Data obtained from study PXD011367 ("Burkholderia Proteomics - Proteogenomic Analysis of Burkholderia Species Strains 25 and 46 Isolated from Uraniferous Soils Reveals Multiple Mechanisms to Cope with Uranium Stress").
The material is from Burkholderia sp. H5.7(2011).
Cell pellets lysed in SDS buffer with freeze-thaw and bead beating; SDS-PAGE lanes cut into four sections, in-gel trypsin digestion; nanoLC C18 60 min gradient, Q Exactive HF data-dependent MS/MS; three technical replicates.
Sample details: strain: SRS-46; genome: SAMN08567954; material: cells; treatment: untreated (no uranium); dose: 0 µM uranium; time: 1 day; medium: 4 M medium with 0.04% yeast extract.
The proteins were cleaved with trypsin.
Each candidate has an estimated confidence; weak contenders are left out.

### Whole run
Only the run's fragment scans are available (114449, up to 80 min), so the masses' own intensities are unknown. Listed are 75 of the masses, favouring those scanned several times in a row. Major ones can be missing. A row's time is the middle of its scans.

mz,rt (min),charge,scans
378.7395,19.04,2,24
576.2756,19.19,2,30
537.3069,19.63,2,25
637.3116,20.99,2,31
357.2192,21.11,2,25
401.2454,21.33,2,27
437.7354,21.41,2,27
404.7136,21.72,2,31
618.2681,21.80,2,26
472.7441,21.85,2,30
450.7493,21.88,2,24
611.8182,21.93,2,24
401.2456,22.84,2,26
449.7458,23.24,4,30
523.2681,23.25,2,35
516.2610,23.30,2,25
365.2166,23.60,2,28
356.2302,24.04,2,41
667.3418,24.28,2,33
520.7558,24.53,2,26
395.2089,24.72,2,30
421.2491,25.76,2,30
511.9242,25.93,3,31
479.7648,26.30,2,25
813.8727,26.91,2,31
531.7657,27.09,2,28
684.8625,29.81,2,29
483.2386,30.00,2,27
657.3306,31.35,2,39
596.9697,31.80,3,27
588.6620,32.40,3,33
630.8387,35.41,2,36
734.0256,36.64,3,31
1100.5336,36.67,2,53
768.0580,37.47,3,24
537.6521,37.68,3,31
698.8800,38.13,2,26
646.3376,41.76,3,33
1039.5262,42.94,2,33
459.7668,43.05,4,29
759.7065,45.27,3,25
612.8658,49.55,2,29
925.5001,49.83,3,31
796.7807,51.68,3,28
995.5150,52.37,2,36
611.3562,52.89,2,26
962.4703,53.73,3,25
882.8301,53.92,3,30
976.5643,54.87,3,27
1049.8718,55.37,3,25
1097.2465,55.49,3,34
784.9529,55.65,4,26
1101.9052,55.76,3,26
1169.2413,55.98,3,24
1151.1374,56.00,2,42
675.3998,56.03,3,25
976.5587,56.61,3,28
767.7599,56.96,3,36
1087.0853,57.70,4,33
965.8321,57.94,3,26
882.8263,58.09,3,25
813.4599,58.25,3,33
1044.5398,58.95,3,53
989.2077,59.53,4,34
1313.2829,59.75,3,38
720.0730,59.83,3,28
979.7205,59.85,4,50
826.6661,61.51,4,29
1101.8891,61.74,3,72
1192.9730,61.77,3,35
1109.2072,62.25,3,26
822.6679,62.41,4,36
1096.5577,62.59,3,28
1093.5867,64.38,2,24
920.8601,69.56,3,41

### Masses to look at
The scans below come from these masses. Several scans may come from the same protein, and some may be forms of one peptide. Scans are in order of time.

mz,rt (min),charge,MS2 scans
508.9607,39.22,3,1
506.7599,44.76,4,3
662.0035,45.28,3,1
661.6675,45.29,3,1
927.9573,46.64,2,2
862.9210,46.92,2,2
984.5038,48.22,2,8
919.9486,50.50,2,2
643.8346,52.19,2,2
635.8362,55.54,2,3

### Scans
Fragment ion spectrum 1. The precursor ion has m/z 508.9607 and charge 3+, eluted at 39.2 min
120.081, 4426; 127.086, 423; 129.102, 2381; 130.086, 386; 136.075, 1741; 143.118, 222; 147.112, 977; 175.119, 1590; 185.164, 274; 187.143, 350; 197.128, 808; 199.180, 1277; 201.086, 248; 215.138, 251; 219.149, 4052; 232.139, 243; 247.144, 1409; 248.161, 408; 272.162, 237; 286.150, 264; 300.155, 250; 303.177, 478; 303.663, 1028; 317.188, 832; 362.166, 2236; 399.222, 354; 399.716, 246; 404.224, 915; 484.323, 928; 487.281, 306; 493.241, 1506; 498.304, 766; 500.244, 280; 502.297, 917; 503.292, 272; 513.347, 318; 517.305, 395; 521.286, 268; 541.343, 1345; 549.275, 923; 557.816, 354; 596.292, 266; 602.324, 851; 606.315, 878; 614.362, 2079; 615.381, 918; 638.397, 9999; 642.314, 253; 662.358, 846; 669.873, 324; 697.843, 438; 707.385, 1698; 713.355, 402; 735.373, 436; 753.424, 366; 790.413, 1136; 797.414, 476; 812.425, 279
Ion assignments: no assignments
Hits: no reliable match

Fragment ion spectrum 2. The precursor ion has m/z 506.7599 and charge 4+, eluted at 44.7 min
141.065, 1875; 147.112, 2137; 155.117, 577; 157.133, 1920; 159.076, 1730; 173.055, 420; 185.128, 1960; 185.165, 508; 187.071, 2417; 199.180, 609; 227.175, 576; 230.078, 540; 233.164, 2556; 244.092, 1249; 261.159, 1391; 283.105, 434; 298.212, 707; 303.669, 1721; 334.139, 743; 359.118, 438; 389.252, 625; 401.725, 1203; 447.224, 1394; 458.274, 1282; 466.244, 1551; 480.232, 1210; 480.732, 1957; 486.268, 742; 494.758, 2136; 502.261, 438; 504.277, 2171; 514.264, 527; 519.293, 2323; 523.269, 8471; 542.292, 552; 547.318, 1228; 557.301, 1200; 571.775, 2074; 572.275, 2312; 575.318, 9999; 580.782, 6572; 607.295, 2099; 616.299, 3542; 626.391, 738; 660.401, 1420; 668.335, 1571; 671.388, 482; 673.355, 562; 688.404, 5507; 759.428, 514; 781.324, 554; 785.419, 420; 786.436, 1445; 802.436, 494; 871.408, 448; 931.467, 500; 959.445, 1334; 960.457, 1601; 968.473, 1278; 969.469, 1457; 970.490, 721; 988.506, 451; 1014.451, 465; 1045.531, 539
Ion assignments:
147.112	y1 +K
519.293	y4 +PFQ
389.252	b3 +KLF
504.277	b4 +D
575.318	b5 +A
688.404	b6 +L
759.428	b7 +A
466.244	b8^2 +D[Carbamidomethyl]
988.506	b9 +G
494.758	b9^2
1045.531	b10 +G
523.269	b10^2
486.268	b4-H2O
557.301	b5-H2O
970.490	b9-H2O
514.264	b10-H2O^2
502.261	precursor-H2O^4
244.092	int(GGE)
334.139	int(FDA)
447.224	int(LFDA)
Hits: {"KLFDALAD[Carbamidomethyl]GGEVTMPFQK": "80%", "KLFDALADGGE[Carbamidomethyl]VTMPFQK": "5%", "other": "15%"}

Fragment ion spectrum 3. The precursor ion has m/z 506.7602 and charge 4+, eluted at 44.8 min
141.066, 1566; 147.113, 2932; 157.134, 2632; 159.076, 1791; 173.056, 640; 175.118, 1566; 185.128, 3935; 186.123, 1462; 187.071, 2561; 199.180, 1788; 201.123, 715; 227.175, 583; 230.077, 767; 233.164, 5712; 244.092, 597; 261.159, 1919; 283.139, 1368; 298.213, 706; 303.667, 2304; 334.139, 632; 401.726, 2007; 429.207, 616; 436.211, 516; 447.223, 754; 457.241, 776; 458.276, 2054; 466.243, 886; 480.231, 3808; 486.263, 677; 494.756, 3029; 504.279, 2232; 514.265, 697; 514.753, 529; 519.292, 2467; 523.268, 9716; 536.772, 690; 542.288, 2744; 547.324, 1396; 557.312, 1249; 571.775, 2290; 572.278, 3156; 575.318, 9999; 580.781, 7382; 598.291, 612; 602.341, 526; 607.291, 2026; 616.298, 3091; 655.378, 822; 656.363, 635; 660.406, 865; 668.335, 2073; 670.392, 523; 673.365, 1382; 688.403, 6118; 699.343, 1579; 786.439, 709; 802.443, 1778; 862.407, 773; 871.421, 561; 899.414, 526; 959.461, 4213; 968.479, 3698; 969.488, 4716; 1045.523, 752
Ion assignments:
147.113	y1 +K
519.292	y4 +PFQ
504.279	b4
575.318	b5 +A
688.403	b6 +L
466.243	b8^2 +AD[Carbamidomethyl]
494.756	b9^2 +G
1045.523	b10 +G
523.268	b10^2
186.123	b3-H2O^2
486.263	b4-H2O
557.312	b5-H2O
670.392	b6-H2O
457.241	b8-H2O^2
514.265	b10-H2O^2
514.753	b10-NH3^2
547.324	a5
660.406	a6
244.092	int(GGE)
334.139	int(FDA)
447.223	int(LFDA)
Hits: {"KLFDALAD[Carbamidomethyl]GGEVTMPFQK": "30%", "other": "70%"}

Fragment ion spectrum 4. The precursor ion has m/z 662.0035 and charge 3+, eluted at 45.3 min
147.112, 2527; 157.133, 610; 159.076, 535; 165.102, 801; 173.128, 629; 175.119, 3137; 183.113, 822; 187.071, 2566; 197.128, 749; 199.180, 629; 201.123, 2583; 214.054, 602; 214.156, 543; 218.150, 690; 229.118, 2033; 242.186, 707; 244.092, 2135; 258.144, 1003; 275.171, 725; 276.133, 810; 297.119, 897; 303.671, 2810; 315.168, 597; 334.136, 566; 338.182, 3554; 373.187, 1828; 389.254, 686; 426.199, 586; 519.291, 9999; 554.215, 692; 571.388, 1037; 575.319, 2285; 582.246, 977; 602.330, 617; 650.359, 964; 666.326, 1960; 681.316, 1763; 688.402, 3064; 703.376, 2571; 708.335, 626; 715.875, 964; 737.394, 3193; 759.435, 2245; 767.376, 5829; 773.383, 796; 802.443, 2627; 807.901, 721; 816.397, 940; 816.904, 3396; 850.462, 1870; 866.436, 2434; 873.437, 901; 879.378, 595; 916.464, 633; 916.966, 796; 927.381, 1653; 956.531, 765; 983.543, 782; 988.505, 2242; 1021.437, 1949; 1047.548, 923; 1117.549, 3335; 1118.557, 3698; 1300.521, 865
Ion assignments:
147.112	y1 +K
275.171	y2 +Q
519.291	y4 +PF
666.326	y5 +M[Oxidation]
767.376	y6 +T
866.436	y7 +V
242.186	b2 +KL
389.254	b3 +F
575.319	b5 +DA
688.402	b6 +L
759.435	b7 +A
988.505	b10 +DGG
1117.549	b11 +E
258.144	y2-NH3
602.330	y5-CH4SO
703.376	y6-CH4SO
802.443	y7-CH4SO
244.092	int(ADG)
334.136	int(FDA)
373.187	int(PFQ)
1118.557	b11 iso1
Hits: {"KLFDALADGGEVTM[Oxidation]PFQK at M+1": "99%"}

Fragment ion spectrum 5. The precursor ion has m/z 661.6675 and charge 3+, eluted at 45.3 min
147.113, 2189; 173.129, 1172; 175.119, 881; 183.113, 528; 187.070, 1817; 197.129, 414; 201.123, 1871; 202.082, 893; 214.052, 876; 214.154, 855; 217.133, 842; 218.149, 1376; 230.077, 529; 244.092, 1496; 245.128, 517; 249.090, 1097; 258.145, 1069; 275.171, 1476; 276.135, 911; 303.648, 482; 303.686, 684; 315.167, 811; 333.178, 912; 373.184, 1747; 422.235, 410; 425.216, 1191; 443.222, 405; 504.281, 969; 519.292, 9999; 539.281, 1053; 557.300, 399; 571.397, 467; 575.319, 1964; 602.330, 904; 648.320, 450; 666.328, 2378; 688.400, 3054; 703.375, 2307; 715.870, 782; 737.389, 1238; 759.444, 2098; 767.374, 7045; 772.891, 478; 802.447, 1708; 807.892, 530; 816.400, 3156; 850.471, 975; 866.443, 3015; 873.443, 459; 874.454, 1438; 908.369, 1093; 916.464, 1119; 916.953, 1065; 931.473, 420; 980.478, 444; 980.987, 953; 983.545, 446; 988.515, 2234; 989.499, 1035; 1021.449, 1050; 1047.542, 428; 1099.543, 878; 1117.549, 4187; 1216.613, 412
Ion assignments:
147.113	y1 +K
275.171	y2 +Q
422.235	y3 +F
519.292	y4 +P
666.328	y5 +M[Oxidation]
767.374	y6 +T
866.443	y7 +V
504.281	b4
575.319	b5 +A
688.400	b6 +L
759.444	b7 +A
988.515	b10 +DGG
1117.549	b11 +E
1216.613	b12 +V
258.145	y2-NH3
602.330	y5-CH4SO
703.375	y6-CH4SO
802.447	y7-CH4SO
425.216	y7-NH3^2
1099.543	b11-H2O
173.129	int(VT-CO)
183.113	int(VT-H2O)
187.070	int(DA)
201.123	int(VT)
217.133	int(PF-CO)
230.077	int(DGG)
244.092	int(ADG)
245.128	int(PF)
249.090	int(TM[Oxidation])
276.135	int(FQ)
373.184	int(PFQ)
Hits: {"KLFDALADGGEVTM[Oxidation]PFQK": "99%"}

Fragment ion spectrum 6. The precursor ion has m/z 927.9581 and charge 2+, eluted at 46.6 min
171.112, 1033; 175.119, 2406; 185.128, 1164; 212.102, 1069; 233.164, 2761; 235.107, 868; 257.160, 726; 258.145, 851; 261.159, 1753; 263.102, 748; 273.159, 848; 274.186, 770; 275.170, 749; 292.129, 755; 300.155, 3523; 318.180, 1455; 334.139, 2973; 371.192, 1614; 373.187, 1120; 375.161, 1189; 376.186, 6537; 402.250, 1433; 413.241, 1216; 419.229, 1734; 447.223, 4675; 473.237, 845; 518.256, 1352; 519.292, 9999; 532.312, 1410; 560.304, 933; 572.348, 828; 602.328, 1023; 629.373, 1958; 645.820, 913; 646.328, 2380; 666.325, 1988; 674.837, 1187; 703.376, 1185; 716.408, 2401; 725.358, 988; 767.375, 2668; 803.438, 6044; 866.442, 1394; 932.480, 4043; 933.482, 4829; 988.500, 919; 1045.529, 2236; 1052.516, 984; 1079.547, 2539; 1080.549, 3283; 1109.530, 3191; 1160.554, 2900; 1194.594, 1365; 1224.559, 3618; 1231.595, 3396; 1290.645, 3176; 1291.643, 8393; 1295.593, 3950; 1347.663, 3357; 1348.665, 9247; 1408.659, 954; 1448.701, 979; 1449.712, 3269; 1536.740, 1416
Against scan 5, this peptide measures about 128.08 Da lighter. Shared peaks include scan 5's y2, y4, y5, y6 and y7.
Ion assignments:
275.170	y2 +QK
519.292	y4 +PF
666.325	y5 +M[Oxidation]
767.375	y6 +T
866.442	y7 +V
1052.516	y9 +GE
1109.530	y10 +G
1224.559	y11 +D
1295.593	y12 +A
1408.659	y13 +L
261.159	b2 +LF
376.186	b3 +D
447.223	b4 +A
560.304	b5 +L
257.160	y2-H2O
258.145	y2-NH3
602.328	y5-CH4SO
703.376	y6-CH4SO
1045.529	y10-CH4SO
1160.554	y11-CH4SO
1231.595	y12-CH4SO
233.164	a2
419.229	a4
532.312	a5
300.155	int(DAL)
334.139	int(FDA)
371.192	int(DALA)
373.187	int(PFQ)
Hits: {"LFDALADGGEVTM[Oxidation]PFQK": "99%"}
Probably mixed in: IGFSTGPNFESSGGIQVR/2 at m/z 926.97, with b2 171.112, y1 175.119, y2 274.186, b3 318.180, y5 572.348, y6 629.373, y7 716.408, y8 803.438, y9 932.480, y10 1079.547, y12 1290.645, y13 1347.663, y14 1448.701

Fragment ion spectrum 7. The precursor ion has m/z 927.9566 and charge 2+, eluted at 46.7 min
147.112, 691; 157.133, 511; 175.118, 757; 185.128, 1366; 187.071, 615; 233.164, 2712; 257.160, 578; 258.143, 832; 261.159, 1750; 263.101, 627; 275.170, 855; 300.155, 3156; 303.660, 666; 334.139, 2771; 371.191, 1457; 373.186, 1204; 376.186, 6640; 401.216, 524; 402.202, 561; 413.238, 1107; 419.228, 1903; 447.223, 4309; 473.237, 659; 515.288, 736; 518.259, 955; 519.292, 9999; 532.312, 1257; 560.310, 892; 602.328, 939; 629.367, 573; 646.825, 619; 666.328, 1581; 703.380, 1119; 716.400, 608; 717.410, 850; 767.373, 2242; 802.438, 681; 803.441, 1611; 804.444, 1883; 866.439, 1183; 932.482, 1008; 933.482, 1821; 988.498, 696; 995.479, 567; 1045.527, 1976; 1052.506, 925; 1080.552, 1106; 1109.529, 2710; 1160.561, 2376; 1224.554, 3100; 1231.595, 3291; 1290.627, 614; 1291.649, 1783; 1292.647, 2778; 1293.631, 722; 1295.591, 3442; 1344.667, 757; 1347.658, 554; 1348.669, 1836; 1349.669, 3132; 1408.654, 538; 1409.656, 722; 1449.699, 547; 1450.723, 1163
Same precursor as scan 6 and at about the same time. Shared peaks include that scan's y4, y5, y6, y7, y9, y10, y11 and y12.
Ion assignments:
147.112	y1 +K
275.170	y2 +Q
519.292	y4 +PF
666.328	y5 +M[Oxidation]
767.373	y6 +T
866.439	y7 +V
995.479	y8 +E
1052.506	y9 +G
1109.529	y10 +G
1224.554	y11 +D
1295.591	y12 +A
261.159	b2 +LF
376.186	b3 +D
447.223	b4 +A
560.310	b5 +L
257.160	y2-H2O
258.143	y2-NH3
602.328	y5-CH4SO
703.380	y6-CH4SO
1045.527	y10-CH4SO
1160.561	y11-CH4SO
1231.595	y12-CH4SO
233.164	a2
419.228	a4
532.312	a5
157.133	int(AL-CO)
185.128	int(AL)
187.071	int(DA)
263.101	int(FD)
300.155	int(DAL)
334.139	int(FDA)
371.191	int(DALA)
373.186	int(PFQ)
Hits: {"LFDALADGGEVTM[Oxidation]PFQK": "99%"}
Probably mixed in: IGFSTGPNFESSGGIQVR/2 at m/z 926.97, with y1 175.118, y6 629.367, y7 716.400, y8 803.441, y9 932.482, y13 1347.658

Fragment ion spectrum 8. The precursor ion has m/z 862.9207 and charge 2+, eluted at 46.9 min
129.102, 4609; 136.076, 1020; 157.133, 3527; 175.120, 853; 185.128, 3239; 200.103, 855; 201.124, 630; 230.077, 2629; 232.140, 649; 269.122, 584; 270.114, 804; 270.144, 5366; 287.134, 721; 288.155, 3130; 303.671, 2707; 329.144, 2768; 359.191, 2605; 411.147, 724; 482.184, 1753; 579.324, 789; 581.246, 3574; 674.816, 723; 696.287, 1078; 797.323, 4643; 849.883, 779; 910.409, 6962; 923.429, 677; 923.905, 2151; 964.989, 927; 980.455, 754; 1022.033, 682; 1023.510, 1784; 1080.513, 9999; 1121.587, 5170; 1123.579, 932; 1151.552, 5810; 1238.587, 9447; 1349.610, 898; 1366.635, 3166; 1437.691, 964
Ion assignments:
175.120	y1 +R
910.409	b10
Hits: {"TGRGAGHDGTPGSGAAGAAR at M+1": "25%", "other": "75%"}

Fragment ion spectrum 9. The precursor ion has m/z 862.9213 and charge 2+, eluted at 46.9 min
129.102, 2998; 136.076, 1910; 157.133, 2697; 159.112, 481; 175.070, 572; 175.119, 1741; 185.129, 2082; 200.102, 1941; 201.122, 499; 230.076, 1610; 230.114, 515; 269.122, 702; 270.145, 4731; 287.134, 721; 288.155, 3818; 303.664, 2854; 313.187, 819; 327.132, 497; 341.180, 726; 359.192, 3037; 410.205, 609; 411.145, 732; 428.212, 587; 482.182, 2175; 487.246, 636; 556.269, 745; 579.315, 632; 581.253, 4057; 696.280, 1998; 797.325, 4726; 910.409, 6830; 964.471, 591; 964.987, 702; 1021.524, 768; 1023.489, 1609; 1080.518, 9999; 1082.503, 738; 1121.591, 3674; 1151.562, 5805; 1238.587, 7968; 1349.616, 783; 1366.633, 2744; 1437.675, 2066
Ion assignments:
175.119	y1 +R
910.409	b10
Hits: {"TGRGAGHDGTPGSGAAGAAR at M+1": "25%", "other": "75%"}

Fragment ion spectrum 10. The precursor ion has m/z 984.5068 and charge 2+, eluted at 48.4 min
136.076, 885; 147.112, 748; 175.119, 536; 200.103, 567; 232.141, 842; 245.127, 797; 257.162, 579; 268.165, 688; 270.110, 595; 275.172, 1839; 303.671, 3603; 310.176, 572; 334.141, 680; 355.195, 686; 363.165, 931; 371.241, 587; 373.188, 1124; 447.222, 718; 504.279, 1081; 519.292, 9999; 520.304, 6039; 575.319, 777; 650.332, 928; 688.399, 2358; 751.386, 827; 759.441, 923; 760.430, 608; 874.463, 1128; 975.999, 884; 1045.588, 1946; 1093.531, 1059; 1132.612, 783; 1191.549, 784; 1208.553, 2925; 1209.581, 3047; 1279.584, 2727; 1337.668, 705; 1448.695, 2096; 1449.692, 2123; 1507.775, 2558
Ion assignments:
147.112	y1 +K
275.172	y2 +Q
519.292	y4 +PF
650.332	y5 +M
751.386	y6 +T
1093.531	y10
1208.553	y11 +D
1279.584	y12 +A
504.279	b4
575.319	b5 +A
688.399	b6 +L
759.441	b7 +A
874.463	b8 +D
1448.695	b14
257.162	y2-H2O
1191.549	y11-NH3
371.241	b3-H2O
245.127	int(PF)
334.141	int(FDA)
373.188	int(PFQ)
447.222	int(LFDA)
1449.692	b14 iso1
Hits: {"KLFDALADGGEVTMPFQK at M+1": "99%"}

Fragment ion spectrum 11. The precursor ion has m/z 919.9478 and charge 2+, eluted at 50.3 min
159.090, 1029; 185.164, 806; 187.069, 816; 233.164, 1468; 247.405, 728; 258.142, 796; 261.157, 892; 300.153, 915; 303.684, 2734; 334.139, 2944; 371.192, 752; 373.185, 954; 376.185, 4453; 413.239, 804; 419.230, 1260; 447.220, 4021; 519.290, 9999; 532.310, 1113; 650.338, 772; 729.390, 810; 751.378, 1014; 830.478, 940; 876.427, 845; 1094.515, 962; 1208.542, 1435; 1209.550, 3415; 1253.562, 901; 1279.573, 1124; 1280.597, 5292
Compared with scan 7, the neutral mass is about 16.02 Da lighter. The peaks in common include scan 7's b2, b3, b4 and y4. Moved by the same mass: that scan's y11 to 1208.542, y12 to 1279.573.
Ion assignments:
519.290	y4
650.338	y5 +M
751.378	y6 +T
1208.542	y11
1279.573	y12 +A
261.157	b2 +LF
376.185	b3 +D
447.220	b4 +A
258.142	y2-NH3
233.164	a2
419.230	a4
187.069	int(DA)
300.153	int(DAL)
334.139	int(FDA)
371.192	int(DALA)
373.185	int(PFQ)
Hits: {"LFDALADGGEVTMPFQK": "90%"}

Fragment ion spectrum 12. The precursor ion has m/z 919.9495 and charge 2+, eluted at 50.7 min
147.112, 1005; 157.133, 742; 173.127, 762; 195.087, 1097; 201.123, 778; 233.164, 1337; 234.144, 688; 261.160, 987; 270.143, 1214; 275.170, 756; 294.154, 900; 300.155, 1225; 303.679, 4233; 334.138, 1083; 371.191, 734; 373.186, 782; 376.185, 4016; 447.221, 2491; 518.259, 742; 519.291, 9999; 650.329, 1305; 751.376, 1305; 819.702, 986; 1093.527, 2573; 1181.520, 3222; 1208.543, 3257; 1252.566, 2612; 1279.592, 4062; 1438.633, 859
Same precursor as scan 11 and at about the same time. The peaks in common include that scan's b2, b3, b4, y4, y5, y6, y11 and y12.
Ion assignments:
147.112	y1 +K
275.170	y2 +Q
519.291	y4 +PF
650.329	y5 +M
751.376	y6 +T
1093.527	y10
1208.543	y11 +D
1279.592	y12 +A
261.160	b2 +LF
376.185	b3 +D
447.221	b4 +A
233.164	a2
173.127	int(VT-CO)
201.123	int(VT)
300.155	int(DAL)
334.138	int(FDA)
371.191	int(DALA)
373.186	int(PFQ)
Hits: {"LFDALADGGEVTMPFQK": "99%"}

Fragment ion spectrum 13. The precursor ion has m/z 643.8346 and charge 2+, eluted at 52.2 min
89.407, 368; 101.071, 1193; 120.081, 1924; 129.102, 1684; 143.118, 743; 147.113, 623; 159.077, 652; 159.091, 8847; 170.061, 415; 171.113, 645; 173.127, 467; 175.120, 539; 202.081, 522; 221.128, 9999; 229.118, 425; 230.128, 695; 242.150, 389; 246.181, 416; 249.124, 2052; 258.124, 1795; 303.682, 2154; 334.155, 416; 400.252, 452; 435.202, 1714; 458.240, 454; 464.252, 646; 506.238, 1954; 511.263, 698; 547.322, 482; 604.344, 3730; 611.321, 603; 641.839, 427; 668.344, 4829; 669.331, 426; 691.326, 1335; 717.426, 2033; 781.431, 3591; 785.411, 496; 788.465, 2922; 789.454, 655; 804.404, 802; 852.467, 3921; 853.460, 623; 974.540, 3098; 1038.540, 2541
Ion assignments:
147.113	y1 +K
464.252	y4 +GM[Oxidation]L
611.321	y5 +F
668.344	y6 +G
781.431	y7 +L
852.467	y8 +A
1038.540	y9 +W
249.124	b2 +TF
435.202	b3 +W
506.238	b4 +A
129.102	y1-H2O
400.252	y4-CH4SO
547.322	y5-CH4SO
604.344	y6-CH4SO
717.426	y7-CH4SO
788.465	y8-CH4SO
974.540	y9-CH4SO
511.263	y9-NH3^2
221.128	a2
143.118	int(LG-CO)
171.113	int(LG)
230.128	int(WA-CO)
242.150	int(ALG)
258.124	int(WA)
334.155	int(FW)
120.081	immonium F
159.091	immonium W
Hits: {"TFWALGFGM[Oxidation]LK": "99%"}

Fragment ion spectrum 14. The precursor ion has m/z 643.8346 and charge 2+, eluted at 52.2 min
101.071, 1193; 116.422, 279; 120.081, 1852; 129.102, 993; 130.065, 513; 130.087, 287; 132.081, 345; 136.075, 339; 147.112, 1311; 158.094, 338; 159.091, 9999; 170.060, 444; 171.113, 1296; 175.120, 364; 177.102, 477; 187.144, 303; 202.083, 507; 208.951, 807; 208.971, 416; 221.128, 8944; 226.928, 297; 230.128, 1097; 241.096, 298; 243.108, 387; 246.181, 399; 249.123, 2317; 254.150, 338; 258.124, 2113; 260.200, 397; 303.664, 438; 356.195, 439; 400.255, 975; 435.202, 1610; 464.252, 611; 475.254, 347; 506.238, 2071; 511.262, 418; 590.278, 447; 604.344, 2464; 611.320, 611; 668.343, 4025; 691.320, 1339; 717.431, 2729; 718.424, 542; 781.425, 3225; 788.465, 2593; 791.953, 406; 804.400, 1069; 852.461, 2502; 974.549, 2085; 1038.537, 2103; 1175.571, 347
Same precursor as scan 13 and at about the same time. Shared peaks include scan 13's b4, y1, y4, y5, y6, y7, y8 and y9.
Ion assignments:
147.112	y1 +K
464.252	y4 +GM[Oxidation]L
611.320	y5 +F
668.343	y6 +G
781.425	y7 +L
852.461	y8 +A
1038.537	y9 +W
249.123	b2 +TF
435.202	b3 +W
506.238	b4 +A
129.102	y1-H2O
130.087	y1-NH3
400.255	y4-CH4SO
604.344	y6-CH4SO
717.431	y7-CH4SO
788.465	y8-CH4SO
974.549	y9-CH4SO
511.262	y9-NH3^2
221.128	a2
171.113	int(LG)
230.128	int(WA-CO)
258.124	int(WA)
120.081	immonium F
159.091	immonium W
Hits: {"TFWALGFGM[Oxidation]LK": "99%"}

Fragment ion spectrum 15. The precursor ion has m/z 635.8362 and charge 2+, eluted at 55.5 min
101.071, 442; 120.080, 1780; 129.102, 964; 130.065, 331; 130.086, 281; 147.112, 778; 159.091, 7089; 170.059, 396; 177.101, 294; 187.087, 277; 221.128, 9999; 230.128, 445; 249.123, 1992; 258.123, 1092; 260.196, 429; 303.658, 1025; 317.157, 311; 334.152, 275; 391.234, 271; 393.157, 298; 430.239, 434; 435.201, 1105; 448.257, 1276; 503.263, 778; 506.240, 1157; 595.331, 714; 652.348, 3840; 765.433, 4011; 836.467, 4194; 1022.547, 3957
Compared with scan 13, the neutral mass is about 16.00 Da lighter. Shared peaks include that scan's b2, b3, b4 and y1. Shifted by that mass: scan 13's y4 to 448.257, y5 to 595.331, y6 to 652.348, y7 to 765.433, y8 to 836.467.
Ion assignments:
147.112	y1 +K
260.196	y2 +L
391.234	y3 +M
448.257	y4 +G
595.331	y5 +F
652.348	y6 +G
765.433	y7 +L
836.467	y8 +A
1022.547	y9 +W
249.123	b2 +TF
435.201	b3 +W
506.240	b4 +A
129.102	y1-H2O
130.086	y1-NH3
503.263	y9-NH3^2
221.128	a2
230.128	int(WA-CO)
258.123	int(WA)
334.152	int(FW)
393.157	int(GFGM)
120.080	immonium F
159.091	immonium W
Hits: {"TFWALGFGMLK": "99%"}

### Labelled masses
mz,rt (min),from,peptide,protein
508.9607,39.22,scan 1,unknown,-
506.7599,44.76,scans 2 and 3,KLFDALAD[Carbamidomethyl]GGEVTMPFQK (site uncertain),PhnB-like domain-containing protein (A0ABD4EA94)
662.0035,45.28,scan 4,KLFDALADGGEVTM[Oxidation]PFQK at M+1,PhnB-like domain-containing protein (A0ABD4EA94)
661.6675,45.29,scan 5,KLFDALADGGEVTM[Oxidation]PFQK,PhnB-like domain-containing protein (A0ABD4EA94)
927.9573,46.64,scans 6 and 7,LFDALADGGEVTM[Oxidation]PFQK,PhnB-like domain-containing protein (A0ABD4EA94)
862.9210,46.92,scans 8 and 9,TGRGAGHDGTPGSGAAGAAR at M+1 (only a guess),-
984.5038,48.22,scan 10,KLFDALADGGEVTMPFQK at M+1,PhnB-like domain-containing protein (A0ABD4EA94)
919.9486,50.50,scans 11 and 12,LFDALADGGEVTMPFQK,PhnB-like domain-containing protein (A0ABD4EA94)
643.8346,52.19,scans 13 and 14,TFWALGFGM[Oxidation]LK,PhnB-like domain-containing protein (A0ABD4EA94)
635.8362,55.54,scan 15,TFWALGFGMLK,PhnB-like domain-containing protein (A0ABD4EA94)

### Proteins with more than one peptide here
- Scans 2, 4, 5, 6, 7, 10, 11, 12, 13, 14 and 15: 3 peptides of PhnB-like domain-containing protein (WJ68_34710, A0ABD4EA94, Burkholderia ubonensis). These scans cover residues 96-124 of its 150 residues. Scan 3 may belong here too.